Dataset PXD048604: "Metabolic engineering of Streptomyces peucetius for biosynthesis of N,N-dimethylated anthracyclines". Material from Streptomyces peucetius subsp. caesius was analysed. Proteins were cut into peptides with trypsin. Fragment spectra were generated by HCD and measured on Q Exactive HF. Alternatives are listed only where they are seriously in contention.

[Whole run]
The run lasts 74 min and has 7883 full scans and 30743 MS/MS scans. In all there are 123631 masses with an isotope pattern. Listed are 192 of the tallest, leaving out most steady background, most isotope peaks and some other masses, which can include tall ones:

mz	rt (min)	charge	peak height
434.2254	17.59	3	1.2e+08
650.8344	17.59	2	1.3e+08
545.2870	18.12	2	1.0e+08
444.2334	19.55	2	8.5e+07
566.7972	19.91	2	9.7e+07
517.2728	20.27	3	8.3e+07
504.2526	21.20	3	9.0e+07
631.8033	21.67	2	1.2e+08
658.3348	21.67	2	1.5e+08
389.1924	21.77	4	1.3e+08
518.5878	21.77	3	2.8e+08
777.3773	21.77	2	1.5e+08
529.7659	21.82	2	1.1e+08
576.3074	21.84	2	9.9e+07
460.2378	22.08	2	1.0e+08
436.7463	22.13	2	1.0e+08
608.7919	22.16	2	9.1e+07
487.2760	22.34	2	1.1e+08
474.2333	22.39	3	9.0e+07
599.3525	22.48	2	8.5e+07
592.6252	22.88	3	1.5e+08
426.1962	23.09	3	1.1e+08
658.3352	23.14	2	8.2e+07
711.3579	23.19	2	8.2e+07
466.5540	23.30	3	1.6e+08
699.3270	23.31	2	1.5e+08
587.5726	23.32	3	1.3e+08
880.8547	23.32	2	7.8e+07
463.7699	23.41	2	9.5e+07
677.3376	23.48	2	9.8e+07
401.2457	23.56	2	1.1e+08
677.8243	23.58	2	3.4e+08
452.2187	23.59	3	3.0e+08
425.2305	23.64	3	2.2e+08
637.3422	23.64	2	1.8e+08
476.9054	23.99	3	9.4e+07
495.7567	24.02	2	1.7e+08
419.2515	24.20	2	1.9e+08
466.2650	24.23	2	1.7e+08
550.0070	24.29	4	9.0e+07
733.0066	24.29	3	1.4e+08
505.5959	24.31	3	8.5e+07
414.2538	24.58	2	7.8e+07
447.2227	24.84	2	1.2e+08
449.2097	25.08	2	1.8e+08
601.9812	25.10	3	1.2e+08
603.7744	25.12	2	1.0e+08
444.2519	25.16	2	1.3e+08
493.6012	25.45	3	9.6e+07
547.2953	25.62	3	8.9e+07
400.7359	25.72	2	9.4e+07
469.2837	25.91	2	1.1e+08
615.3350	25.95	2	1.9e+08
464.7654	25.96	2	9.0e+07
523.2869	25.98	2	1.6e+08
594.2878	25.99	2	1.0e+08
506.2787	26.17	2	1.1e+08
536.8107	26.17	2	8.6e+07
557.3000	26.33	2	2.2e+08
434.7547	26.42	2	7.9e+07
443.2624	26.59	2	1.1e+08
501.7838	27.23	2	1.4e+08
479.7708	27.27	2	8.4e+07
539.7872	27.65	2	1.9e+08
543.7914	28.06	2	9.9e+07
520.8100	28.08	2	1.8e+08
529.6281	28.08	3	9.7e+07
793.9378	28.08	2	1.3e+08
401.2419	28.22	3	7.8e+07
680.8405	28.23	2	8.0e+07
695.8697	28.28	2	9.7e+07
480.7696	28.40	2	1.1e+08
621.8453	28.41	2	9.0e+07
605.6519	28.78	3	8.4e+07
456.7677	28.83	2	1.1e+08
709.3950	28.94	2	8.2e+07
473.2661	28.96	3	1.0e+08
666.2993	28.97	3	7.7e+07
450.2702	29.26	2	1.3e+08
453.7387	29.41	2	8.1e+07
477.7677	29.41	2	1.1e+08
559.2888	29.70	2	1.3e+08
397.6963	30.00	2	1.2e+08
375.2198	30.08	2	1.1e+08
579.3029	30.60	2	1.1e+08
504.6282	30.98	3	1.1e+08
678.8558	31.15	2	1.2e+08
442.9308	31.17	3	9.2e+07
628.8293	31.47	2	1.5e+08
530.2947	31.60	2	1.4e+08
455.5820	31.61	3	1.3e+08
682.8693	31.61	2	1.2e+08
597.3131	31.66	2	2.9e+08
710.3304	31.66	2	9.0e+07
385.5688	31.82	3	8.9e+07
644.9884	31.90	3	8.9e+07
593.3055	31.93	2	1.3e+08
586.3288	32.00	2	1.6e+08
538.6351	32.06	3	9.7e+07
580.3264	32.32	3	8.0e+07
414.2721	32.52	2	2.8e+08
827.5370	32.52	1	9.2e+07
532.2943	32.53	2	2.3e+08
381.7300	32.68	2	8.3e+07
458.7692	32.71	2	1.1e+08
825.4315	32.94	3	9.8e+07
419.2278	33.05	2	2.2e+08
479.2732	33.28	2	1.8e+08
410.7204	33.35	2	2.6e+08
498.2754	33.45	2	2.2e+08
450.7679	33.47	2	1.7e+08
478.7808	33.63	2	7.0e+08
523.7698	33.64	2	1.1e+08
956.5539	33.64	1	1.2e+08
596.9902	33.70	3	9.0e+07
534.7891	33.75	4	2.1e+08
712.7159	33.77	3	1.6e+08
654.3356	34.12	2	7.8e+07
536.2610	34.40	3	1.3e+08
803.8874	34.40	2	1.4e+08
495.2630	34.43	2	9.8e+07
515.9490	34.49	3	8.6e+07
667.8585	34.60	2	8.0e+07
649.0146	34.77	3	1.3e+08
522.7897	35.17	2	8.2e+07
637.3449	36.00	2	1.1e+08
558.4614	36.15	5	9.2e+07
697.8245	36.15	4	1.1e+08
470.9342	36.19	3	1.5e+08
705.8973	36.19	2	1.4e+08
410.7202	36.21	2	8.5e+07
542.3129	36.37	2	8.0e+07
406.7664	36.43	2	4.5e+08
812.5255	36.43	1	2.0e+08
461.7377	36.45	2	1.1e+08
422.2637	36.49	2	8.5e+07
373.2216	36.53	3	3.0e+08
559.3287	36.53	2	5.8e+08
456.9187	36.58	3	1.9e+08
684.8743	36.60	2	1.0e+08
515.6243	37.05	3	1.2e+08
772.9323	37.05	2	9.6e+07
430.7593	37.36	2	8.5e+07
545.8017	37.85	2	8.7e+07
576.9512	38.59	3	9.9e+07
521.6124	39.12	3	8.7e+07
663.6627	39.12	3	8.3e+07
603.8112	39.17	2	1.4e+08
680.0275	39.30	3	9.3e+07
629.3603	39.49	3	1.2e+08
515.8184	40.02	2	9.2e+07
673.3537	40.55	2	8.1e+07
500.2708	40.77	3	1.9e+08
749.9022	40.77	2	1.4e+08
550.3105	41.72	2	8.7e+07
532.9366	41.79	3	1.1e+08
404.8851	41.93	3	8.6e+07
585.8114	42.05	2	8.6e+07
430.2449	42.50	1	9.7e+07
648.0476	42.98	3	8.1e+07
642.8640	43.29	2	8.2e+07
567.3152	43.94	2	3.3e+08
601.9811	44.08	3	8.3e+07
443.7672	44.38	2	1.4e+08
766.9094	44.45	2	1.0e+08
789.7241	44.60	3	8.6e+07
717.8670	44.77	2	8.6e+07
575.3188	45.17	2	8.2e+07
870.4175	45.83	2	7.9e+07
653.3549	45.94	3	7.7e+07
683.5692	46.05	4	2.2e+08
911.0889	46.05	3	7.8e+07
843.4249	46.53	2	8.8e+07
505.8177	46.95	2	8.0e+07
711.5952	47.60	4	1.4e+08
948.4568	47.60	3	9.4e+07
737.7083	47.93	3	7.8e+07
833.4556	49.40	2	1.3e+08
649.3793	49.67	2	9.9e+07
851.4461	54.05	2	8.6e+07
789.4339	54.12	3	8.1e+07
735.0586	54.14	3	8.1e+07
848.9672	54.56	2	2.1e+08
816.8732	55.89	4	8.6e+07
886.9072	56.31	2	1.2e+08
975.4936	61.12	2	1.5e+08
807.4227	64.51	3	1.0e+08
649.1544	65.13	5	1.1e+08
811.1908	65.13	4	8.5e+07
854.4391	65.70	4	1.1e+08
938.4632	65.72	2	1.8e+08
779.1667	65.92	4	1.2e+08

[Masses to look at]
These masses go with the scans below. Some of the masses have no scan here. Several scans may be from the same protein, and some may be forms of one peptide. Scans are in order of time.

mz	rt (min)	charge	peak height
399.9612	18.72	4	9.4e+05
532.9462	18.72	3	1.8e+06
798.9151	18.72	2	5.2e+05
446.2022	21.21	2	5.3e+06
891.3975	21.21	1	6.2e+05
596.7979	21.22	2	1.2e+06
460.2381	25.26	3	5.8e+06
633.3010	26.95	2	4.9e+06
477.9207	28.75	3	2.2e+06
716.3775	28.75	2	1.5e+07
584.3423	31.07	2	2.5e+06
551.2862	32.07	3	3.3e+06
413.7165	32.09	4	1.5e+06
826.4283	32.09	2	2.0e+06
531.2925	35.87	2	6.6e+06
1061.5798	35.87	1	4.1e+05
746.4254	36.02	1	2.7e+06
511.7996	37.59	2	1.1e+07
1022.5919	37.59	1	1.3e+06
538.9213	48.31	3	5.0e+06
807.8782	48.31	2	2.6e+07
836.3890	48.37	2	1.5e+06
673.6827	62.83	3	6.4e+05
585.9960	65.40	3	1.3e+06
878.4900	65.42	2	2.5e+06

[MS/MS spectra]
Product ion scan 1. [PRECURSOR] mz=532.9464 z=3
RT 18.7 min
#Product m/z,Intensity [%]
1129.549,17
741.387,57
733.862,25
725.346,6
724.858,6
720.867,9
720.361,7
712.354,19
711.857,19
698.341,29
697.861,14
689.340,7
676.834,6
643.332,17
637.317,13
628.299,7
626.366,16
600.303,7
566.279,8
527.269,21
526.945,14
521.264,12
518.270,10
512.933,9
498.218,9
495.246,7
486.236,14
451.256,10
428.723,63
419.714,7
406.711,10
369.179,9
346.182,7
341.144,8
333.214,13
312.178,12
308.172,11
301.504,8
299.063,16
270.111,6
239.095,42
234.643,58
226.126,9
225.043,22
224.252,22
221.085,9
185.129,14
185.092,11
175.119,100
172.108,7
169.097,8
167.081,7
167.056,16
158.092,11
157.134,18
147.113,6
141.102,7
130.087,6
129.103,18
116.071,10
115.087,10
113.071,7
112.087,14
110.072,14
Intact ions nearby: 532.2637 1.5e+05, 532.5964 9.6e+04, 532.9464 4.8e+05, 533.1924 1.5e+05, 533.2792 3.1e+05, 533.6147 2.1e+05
Interpreted peaks:
110.072: imm(H)
112.087: imm(R-NH3)
157.134: a2
158.092: y1-NH3
175.119: y1
185.129: b2
234.643: y3 2+
312.178: y2
419.714: y7-H2O 2+
428.723: y7 2+
451.256: y3-NH3
486.236: y8 2+
526.945: prec-H2O 3+
527.269: prec-NH3 3+
566.279: y4-NH3
626.366: b6
637.317: y5-NH3
643.332: b12 2+
698.341: y12-NH3 2+
711.857: b13 2+
712.354: b13 2+ isotope
733.862: y13-NH3 2+
741.387: b7
1129.549: b11
Top hit: LAGRLDDTTADRHR [almost certain]

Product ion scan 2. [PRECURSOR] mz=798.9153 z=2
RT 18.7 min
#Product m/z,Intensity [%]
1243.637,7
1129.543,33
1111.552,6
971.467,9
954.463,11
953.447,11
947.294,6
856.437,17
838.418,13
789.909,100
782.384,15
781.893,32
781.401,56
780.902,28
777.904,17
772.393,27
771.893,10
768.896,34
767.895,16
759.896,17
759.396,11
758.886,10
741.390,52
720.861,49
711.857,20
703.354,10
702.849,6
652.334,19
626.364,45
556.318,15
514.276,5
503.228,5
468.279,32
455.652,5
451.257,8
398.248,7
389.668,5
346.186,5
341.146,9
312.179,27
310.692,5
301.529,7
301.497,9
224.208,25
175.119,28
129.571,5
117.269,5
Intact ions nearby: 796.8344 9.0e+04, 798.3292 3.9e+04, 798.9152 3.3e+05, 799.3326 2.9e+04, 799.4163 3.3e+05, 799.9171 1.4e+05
The same neutral mass as scan 1, at another charge and at about the same time. Recurring here: scan 1's b6, b7, b11, b13 2+, y1 and y2.
Interpreted peaks:
175.119: y1
312.179: y2
398.248: b4
451.257: y3-NH3
468.279: y3
626.364: b6
702.849: b13-H2O 2+
703.354: b13-NH3 2+
711.857: b13 2+
741.390: b7
789.909: prec-H2O 2+
838.418: y7-H2O
856.437: y7
953.447: y8-H2O
971.467: y8
1111.552: b11-H2O
1129.543: b11
Top hit: LAGRLDDTTADRHR [highly likely]

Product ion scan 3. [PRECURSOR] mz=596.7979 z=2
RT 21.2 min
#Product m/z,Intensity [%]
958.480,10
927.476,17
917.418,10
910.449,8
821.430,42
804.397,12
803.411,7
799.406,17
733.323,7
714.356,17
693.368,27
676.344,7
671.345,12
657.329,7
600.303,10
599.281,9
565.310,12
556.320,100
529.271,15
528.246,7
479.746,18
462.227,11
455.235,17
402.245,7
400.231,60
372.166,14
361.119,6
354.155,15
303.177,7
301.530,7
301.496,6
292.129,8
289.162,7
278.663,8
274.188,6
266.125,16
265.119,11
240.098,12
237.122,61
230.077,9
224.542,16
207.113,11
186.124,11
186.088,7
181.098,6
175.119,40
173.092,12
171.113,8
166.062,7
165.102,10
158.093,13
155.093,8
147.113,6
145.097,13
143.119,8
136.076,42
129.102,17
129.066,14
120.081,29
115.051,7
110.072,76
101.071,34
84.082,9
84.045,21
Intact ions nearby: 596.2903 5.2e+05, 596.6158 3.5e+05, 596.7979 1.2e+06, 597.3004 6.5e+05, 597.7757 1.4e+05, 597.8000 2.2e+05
Interpreted peaks:
84.045: imm(Q-NH3)
101.071: imm(Q)
110.072: imm(H)
136.076: imm(Y)
158.093: y1-NH3
175.119: y1
207.113: a2
289.162: y2
354.155: b3-H2O
372.166: b3
402.245: y3
479.746: y7 2+
565.310: y4
676.344: y5-NH3
693.368: y5
804.397: y6-NH3
821.430: y6
958.480: y7
Top hit: AYHQQYLNR [almost certain]

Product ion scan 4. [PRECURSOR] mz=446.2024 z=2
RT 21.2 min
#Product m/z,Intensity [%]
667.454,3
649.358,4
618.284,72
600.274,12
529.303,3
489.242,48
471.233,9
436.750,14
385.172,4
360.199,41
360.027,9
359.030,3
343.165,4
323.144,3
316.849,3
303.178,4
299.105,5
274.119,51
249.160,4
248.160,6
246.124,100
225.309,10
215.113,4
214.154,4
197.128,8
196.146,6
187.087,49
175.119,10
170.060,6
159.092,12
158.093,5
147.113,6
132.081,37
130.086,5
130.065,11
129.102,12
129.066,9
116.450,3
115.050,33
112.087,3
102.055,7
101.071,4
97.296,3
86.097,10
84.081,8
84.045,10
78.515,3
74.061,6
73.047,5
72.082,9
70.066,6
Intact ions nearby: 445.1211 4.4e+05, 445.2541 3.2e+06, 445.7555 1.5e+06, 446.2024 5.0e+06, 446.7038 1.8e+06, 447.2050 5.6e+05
Interpreted peaks:
84.045: imm(E-H2O)
101.071: internal-GA-CO
102.055: imm(E)
112.087: imm(R-NH3)
129.066: internal-GA
158.093: y1-NH3
159.092: imm(W)
175.119: y1
215.113: y2-NH3
246.124: a2
274.119: b2
303.178: y3
360.199: y4
471.233: y5-H2O
489.242: y5
600.274: y6-H2O
618.284: y6
Top hit: SWEEGAGR [almost certain]

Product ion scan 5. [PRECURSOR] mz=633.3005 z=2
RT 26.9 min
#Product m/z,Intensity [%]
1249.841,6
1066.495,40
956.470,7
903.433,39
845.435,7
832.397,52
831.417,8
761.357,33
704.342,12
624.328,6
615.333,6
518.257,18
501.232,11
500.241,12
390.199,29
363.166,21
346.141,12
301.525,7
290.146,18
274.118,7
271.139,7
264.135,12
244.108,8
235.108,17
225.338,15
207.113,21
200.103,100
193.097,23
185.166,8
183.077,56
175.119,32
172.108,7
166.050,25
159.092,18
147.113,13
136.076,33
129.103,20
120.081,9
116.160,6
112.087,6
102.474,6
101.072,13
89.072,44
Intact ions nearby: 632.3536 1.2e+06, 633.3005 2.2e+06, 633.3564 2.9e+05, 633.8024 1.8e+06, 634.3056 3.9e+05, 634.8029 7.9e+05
Interpreted peaks:
101.072: imm(Q)
129.103: y1-H2O
136.076: imm(Y)
147.113: y1
159.092: imm(W)
172.108: a2
183.077: b2-NH3
200.103: b2
207.113: internal-YA-CO
235.108: internal-YA
244.108: internal-GW
346.141: b3-NH3
363.166: b3
390.199: y4
500.241: y5-H2O
501.232: y5-NH3
518.257: y5
704.342: y6
761.357: y7
832.397: y8
903.433: y9
1066.495: y10
Top hit: AQYAAGWQGGEK [almost certain]
Source protein: a variant or close relative of Glucose-6-phosphate 1-dehydrogenase (zwf, A0ABY6I3T7)

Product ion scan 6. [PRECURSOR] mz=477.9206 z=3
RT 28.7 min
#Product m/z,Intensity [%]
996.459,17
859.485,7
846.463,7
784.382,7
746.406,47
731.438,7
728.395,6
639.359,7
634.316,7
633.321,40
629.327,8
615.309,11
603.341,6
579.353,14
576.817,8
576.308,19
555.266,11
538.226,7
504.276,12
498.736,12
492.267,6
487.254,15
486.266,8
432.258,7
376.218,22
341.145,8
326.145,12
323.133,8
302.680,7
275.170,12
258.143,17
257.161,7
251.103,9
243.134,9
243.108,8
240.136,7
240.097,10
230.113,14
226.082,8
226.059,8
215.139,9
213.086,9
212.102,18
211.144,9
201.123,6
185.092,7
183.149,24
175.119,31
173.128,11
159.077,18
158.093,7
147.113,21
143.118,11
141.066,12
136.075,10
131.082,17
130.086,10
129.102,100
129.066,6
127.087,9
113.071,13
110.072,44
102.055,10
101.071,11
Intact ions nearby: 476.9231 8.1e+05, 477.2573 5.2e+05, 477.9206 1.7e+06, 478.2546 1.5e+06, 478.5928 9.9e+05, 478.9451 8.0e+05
Interpreted peaks:
101.071: imm(Q)
102.055: imm(E)
129.102: y1-H2O
130.086: y1-NH3
131.082: a2
141.066: b2-H2O
147.113: y1
159.077: b2
212.102: b3-H2O
230.113: b3
257.161: y2-H2O
258.143: y2-NH3
275.170: y2
326.145: b4-H2O
376.218: y3
486.266: y4-H2O
487.254: y4-NH3
504.276: y4
615.309: y5-H2O
633.321: y5
728.395: y6-H2O
746.406: y6
859.485: y7
Top hit: GTANQTLLEQTQK [almost certain]

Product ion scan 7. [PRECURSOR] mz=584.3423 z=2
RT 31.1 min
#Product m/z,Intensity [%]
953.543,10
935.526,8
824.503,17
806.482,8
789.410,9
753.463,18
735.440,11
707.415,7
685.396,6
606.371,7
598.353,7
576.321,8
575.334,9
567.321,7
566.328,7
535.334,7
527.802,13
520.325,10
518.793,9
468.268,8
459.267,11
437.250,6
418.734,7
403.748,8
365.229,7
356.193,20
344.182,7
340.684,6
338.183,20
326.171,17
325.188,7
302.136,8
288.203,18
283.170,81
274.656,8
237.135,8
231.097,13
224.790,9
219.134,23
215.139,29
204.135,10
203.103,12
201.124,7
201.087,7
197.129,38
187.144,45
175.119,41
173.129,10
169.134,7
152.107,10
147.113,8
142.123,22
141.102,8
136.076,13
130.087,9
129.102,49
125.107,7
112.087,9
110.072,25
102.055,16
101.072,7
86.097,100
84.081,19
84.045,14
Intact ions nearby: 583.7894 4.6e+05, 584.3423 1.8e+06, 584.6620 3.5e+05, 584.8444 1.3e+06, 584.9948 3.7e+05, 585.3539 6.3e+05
Interpreted peaks:
84.045: imm(E-H2O)
84.081: imm(K-NH3)
86.097: imm(L/I)
102.055: imm(E)
110.072: imm(H)
187.144: a2
197.129: b2-H2O
201.087: internal-EA
201.124: y2-H2O
203.103: internal-TE-CO
215.139: b2
219.134: y2
231.097: internal-TE
237.135: internal-VH
302.136: internal-TEA
326.171: b3-H2O
338.183: y3-H2O
344.182: b3
356.193: y3
365.229: internal-KVH
403.748: y8-H2O 2+
437.250: y4-H2O
468.268: y9-H2O 2+
518.793: y10-H2O 2+
527.802: y10 2+
566.328: y5-NH3
567.321: b6-H2O
575.334: prec-H2O 2+
753.463: y7
824.503: y8
935.526: y9-H2O
953.543: y9
Top hit: LTEAGIKVHTV [almost certain]

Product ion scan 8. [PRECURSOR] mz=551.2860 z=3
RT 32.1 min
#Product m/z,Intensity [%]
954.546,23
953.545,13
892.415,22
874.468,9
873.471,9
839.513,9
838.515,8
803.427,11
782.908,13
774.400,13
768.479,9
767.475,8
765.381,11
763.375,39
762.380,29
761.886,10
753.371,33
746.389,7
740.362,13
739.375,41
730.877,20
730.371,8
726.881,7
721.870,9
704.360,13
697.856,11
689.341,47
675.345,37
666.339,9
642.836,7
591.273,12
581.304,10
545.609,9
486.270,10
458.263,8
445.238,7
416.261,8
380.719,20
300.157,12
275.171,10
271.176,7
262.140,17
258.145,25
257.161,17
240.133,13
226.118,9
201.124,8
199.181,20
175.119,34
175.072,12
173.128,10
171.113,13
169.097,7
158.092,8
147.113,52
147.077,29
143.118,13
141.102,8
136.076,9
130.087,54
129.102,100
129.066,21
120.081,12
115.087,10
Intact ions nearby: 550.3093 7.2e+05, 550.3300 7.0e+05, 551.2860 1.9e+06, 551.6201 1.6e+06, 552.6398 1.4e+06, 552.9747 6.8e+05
Interpreted peaks:
120.081: imm(F)
129.102: y1-H2O
130.087: y1-NH3
147.077: a2
147.113: y1
175.072: b2
257.161: y2-H2O
258.145: y2-NH3
275.171: y2
380.719: y6 2+
445.238: y7 2+
486.270: internal-ELRS
545.609: prec-NH3 3+
581.304: b10 2+
689.341: b12 2+
730.877: y12-NH3 2+
753.371: b13 2+
763.375: b7
774.400: y13-NH3 2+
782.908: y13 2+
892.415: b8
Top hit: SSGLRFDELRSEQK [almost certain]

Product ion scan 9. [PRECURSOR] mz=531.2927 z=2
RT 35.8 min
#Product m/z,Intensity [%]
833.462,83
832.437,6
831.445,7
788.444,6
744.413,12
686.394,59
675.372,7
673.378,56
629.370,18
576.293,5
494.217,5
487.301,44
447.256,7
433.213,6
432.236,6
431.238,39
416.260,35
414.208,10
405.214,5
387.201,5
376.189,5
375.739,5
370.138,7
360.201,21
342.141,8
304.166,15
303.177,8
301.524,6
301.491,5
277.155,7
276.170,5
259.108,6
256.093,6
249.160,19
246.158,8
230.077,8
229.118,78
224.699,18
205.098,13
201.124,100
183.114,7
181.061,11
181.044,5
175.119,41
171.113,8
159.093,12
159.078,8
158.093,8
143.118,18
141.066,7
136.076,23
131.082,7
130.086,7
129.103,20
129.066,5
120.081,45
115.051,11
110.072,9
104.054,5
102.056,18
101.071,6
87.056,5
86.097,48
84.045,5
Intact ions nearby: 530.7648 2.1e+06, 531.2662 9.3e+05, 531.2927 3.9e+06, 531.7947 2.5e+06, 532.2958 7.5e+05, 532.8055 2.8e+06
Interpreted peaks:
84.045: imm(E-H2O)
101.071: imm(Q)
102.056: imm(E)
120.081: imm(F)
129.066: internal-AG
143.118: internal-VA-CO
158.093: y1-NH3
171.113: internal-VA
175.119: y1
201.124: a2
205.098: internal-FG
229.118: b2
303.177: y2
304.166: internal-FGV
360.201: y3
376.189: b3
405.214: a4
414.208: y4-NH3
431.238: y4
433.213: b4
629.370: y6
686.394: y7
833.462: y8
Top hit: VEFGVVAGQR [almost certain]

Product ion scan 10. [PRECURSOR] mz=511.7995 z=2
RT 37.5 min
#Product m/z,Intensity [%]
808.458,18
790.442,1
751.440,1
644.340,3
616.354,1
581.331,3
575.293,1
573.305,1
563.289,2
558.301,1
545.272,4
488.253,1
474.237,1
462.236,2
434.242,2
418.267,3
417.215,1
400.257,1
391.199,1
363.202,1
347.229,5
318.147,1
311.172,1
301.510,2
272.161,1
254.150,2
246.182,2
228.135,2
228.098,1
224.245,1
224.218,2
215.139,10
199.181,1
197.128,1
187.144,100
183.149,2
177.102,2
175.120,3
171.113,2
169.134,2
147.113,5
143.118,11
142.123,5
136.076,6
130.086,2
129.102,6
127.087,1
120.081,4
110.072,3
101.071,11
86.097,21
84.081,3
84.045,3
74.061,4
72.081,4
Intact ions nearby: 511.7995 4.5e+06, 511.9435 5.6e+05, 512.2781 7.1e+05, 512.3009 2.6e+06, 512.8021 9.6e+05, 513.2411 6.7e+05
Interpreted peaks:
72.081: imm(V)
74.061: a1
84.081: imm(K-NH3)
86.097: imm(L/I)
129.102: y1-H2O
130.086: y1-NH3
136.076: imm(Y)
143.118: internal-IG-CO
147.113: y1
171.113: internal-IG
187.144: a2
197.128: b2-H2O
215.139: b2
228.135: internal-IGG
246.182: y2
254.150: b3-H2O
272.161: b3
311.172: b4-H2O
347.229: y3
391.199: internal-GGLY
400.257: y4-H2O
418.267: y4
581.331: y5
751.440: y7
790.442: y8-H2O
808.458: y8
Top hit: TIGGLYATVK [almost certain]

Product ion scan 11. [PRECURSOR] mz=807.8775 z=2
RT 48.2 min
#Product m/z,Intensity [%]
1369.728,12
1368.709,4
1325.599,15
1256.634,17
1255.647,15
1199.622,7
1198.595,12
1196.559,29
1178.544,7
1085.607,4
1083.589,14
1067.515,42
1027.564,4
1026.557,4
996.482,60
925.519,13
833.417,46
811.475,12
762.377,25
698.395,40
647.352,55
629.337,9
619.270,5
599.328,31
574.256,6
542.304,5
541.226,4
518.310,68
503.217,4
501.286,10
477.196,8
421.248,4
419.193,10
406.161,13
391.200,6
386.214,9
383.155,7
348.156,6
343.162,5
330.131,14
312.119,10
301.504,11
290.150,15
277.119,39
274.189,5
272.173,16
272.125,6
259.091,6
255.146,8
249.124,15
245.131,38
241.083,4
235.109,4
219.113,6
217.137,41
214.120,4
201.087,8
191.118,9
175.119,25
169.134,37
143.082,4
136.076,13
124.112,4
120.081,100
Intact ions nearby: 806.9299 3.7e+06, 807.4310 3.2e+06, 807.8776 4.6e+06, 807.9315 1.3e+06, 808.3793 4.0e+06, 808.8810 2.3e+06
Interpreted peaks:
120.081: imm(F)
136.076: imm(Y)
143.082: b2
175.119: y1
191.118: internal-AF-CO
201.087: internal-EA
219.113: internal-AF
235.109: internal-AY
241.083: internal-EE-H2O
249.124: internal-FE-CO
259.091: internal-EE
274.189: y2
277.119: internal-FE
290.150: b3
312.119: internal-EEA-H2O
330.131: internal-EEA
348.156: internal-AFE
391.200: a4
406.161: internal-FEE
419.193: b4
477.196: internal-AFEE
501.286: y4-NH3
518.310: y4
619.270: b6
629.337: y5-H2O
647.352: y5
762.377: y6
833.417: y7
996.482: y8
1067.515: y9
1178.544: y10-H2O
1196.559: y10
1325.599: y11
Top hit: AAFEEAYADEPFVR [almost certain]
Looks chimeric with: LMLGDGTNIVGGVNPR, charge 2, m/z 806.93; its peaks: b2 245.131, y2 272.173, y3 386.214, y5 542.304, y6 599.328, y7 698.395, y8 811.475, y9 925.519, y11 1083.589, y13 1255.647

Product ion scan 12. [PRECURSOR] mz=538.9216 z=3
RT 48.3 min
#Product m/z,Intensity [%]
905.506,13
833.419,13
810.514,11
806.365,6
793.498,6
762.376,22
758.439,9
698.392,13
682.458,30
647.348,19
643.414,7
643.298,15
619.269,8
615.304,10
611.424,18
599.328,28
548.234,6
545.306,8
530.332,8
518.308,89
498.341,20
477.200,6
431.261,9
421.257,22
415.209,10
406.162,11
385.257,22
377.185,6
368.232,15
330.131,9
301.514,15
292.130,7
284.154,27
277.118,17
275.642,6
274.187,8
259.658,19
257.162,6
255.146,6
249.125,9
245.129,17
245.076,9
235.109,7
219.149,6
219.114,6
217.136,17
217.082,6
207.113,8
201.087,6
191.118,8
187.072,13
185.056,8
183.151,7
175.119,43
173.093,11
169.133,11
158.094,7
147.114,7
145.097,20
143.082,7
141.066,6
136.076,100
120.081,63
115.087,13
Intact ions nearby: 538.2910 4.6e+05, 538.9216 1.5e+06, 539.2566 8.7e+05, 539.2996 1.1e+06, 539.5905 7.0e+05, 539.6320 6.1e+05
Same neutral mass as scan 11, at another charge and at about the same time. Shared peaks include that scan's b2, b6, y1, y2, y4, y5, y6 and y7.
Interpreted peaks:
115.087: a2
120.081: imm(F)
136.076: imm(Y)
143.082: b2
158.094: y1-NH3
173.093: internal-EA-CO
175.119: y1
187.072: internal-AD
191.118: internal-AF-CO
201.087: internal-EA
207.113: internal-AY-CO
217.082: internal-DE-CO
219.114: internal-AF
235.109: internal-AY
245.076: internal-DE
245.129: internal-PF
249.125: internal-FE-CO
257.162: y2-NH3
259.658: y4 2+
274.187: y2
277.118: internal-FE
330.131: internal-EEA
406.162: internal-FEE
421.257: y3
477.200: internal-AFEE
518.308: y4
548.234: b5
619.269: b6
647.348: y5
762.376: y6
833.419: y7
Top hit: AAFEEAYADEPFVR [almost certain]

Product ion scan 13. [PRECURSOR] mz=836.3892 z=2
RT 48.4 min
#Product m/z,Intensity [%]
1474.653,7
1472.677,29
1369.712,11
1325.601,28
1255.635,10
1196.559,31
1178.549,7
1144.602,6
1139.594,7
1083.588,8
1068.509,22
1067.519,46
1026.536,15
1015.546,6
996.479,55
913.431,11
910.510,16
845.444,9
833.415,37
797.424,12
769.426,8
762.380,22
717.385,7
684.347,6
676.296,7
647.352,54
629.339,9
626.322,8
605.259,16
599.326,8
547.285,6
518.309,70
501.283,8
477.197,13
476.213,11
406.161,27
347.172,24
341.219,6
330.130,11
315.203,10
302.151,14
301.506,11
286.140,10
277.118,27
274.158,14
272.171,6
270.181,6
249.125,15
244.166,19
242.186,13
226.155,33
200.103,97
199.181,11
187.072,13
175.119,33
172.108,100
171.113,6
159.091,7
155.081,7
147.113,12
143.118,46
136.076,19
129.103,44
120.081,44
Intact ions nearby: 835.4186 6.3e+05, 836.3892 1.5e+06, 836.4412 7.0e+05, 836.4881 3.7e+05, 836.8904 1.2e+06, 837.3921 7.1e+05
Against scan 12, the neutral mass is about 57.02 Da heavier. Shared peaks include scan 12's y1, y4, y5, y6 and y7. Shifted by that mass: scan 12's b2 to 200.103, b5 to 605.259, b6 to 676.296.
Interpreted peaks:
120.081: imm(F)
136.076: imm(Y)
172.108: a2
175.119: y1
187.072: internal-AD
200.103: b2
249.125: internal-FE-CO
277.118: internal-FE
330.130: internal-EEA
347.172: b3
406.161: internal-FEE
476.213: b4
477.197: internal-AFEE
501.283: y4-NH3
518.309: y4
605.259: b5
629.339: y5-H2O
647.352: y5
676.296: b6
762.380: y6
833.415: y7
996.479: y8
1067.519: y9
1178.549: y10-H2O
1196.559: y10
1325.601: y11
1472.677: y12
Top hit: (cam)-AAFEEAYADEPFVR [more likely than not]

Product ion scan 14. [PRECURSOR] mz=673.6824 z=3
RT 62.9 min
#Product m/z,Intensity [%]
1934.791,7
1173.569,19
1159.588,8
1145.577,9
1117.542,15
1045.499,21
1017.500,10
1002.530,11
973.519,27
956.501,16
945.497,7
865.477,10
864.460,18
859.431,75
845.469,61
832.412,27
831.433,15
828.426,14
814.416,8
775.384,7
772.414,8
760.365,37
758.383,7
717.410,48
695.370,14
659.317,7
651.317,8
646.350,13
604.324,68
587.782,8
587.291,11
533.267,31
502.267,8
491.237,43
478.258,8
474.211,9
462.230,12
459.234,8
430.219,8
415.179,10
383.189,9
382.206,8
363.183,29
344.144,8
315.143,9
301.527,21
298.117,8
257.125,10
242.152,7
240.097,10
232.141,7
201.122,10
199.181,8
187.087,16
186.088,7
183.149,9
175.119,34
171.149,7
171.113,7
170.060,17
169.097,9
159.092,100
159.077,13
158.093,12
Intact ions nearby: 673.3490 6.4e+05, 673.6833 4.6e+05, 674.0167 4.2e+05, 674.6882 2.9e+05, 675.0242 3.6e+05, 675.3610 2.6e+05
Interpreted peaks:
158.093: y1-NH3
159.092: imm(W)
171.113: a2
175.119: y1
186.088: internal-QG
242.152: internal-QL
257.125: internal-QQ
315.143: internal-WQ
363.183: y3
430.219: b7 2+
474.211: y4-NH3
491.237: y4
502.267: b4
587.291: b9 2+
604.324: y5
651.317: b10 2+
659.317: internal-PFREE
717.410: y6
758.383: internal-PFREEV
760.365: b6
828.426: b13 2+
831.433: a7
845.469: y7
859.431: b7
956.501: y8-NH3
973.519: y8
1045.499: b8
1145.577: a9
1159.588: y9
1173.569: b9
Top hit: TPFREEVWQQLIQGMR via the M+1 peak [almost certain]
Source protein: Glucose-6-phosphate 1-dehydrogenase (zwf, A0ABY6I3T7)

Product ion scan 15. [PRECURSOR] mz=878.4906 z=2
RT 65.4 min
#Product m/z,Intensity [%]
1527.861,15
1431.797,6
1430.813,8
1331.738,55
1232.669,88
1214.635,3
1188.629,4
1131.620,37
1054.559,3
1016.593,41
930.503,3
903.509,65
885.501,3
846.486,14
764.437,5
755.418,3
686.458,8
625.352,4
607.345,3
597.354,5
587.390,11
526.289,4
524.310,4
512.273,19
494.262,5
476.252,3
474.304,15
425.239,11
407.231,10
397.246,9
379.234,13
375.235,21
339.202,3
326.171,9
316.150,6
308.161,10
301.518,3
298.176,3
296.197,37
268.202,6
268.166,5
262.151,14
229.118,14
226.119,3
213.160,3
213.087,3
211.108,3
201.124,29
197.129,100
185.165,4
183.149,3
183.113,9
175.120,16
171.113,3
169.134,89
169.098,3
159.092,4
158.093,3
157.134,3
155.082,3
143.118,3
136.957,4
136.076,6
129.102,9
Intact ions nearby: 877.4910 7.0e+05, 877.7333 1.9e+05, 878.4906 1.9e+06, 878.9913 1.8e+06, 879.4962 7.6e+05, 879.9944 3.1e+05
Interpreted peaks:
143.118: internal-LG-CO
158.093: y1-NH3
169.134: internal-VP-CO
171.113: internal-LG
175.120: y1
185.165: internal-VL-CO
197.129: internal-VP
201.124: a2
211.108: b2-H2O
213.160: internal-VL
229.118: b2
262.151: y2
296.197: internal-VPV
298.176: a3
308.161: b3-H2O
316.150: internal-VTD
326.171: b3
375.235: y3
397.246: a4
407.231: b4-H2O
425.239: b4
474.304: y4
512.273: internal-PVVTD
524.310: b5
587.390: y5
607.345: b6-H2O
625.352: b6
686.458: y6
764.437: y14 2+
846.486: y7
885.501: y8-H2O
903.509: y8
1016.593: y9
1131.620: y10
1232.669: y11
1331.738: y12
1430.813: y13
1527.861: y14
Top hit: EVPVVTDLGC(cam)VLVLSR [almost certain]

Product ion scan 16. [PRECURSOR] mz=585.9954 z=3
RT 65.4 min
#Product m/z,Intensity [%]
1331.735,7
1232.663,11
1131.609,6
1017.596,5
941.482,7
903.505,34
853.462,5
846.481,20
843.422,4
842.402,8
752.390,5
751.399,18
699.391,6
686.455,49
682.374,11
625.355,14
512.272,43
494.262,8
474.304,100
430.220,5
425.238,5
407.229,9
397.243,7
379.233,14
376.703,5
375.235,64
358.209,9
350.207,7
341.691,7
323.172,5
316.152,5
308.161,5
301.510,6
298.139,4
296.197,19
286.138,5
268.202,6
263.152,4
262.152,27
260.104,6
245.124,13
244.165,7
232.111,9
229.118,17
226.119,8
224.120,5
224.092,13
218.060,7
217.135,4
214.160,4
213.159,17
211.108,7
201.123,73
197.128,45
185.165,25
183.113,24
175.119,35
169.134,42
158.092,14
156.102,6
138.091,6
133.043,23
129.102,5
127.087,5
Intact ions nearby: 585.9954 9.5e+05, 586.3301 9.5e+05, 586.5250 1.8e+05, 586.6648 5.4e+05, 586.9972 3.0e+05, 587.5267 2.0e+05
Same neutral mass as scan 15, in a different charge state and at about the same time. Recurring here: scan 15's y3, y4, y6, y7, y8, y10, y11 and y12.
Interpreted peaks:
133.043: imm(C(cam))
158.092: y1-NH3
169.134: internal-VP-CO
175.119: y1
185.165: internal-VL-CO
197.128: internal-VP
201.123: a2
211.108: b2-H2O
213.159: internal-VL
218.060: internal-GC(cam)
229.118: b2
232.111: internal-C(cam)V-CO
245.124: y2-NH3
260.104: internal-C(cam)V
262.152: y2
286.138: internal-DLG
296.197: internal-VPV
298.139: internal-VTD-H2O
308.161: b3-H2O
316.152: internal-VTD
358.209: y3-NH3
375.235: y3
397.243: a4
407.229: b4-H2O
425.238: b4
474.304: y4
512.272: internal-PVVTD
625.355: b6
686.455: y6
846.481: y7
853.462: b8
903.505: y8
1131.609: y10
1232.663: y11
1331.735: y12
Top hit: EVPVVTDLGC(cam)VLVLSR [almost certain]

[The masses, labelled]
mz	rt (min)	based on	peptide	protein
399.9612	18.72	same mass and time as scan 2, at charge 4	LAGRLDDTTADRHR	-
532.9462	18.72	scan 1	LAGRLDDTTADRHR	-
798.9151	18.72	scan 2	LAGRLDDTTADRHR	-
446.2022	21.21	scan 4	SWEEGAGR	-
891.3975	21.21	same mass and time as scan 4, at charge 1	SWEEGAGR	-
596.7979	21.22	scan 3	AYHQQYLNR	-
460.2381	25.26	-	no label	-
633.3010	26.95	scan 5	AQYAAGWQGGEK	a variant or close relative of zwf
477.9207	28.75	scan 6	GTANQTLLEQTQK	-
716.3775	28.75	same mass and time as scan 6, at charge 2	GTANQTLLEQTQK	-
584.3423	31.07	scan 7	LTEAGIKVHTV	-
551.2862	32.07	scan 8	SSGLRFDELRSEQK	-
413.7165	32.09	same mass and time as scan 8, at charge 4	SSGLRFDELRSEQK	-
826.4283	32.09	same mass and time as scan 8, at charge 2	SSGLRFDELRSEQK	-
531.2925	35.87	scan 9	VEFGVVAGQR	-
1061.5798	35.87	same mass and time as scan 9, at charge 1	VEFGVVAGQR	-
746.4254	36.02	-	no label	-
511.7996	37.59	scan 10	TIGGLYATVK	-
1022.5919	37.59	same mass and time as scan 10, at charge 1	TIGGLYATVK	-
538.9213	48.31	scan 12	AAFEEAYADEPFVR	-
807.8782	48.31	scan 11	AAFEEAYADEPFVR	-
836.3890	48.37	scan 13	(cam)-AAFEEAYADEPFVR (uncertain)	-
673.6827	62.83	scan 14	TPFREEVWQQLIQGMR via the M+1 peak	zwf
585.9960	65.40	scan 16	EVPVVTDLGC(cam)VLVLSR	-
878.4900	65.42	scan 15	EVPVVTDLGC(cam)VLVLSR	-

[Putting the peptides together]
- Scans 5 and 14: 2 peptides of Glucose-6-phosphate 1-dehydrogenase (zwf, A0ABY6I3T7) or of its close relatives.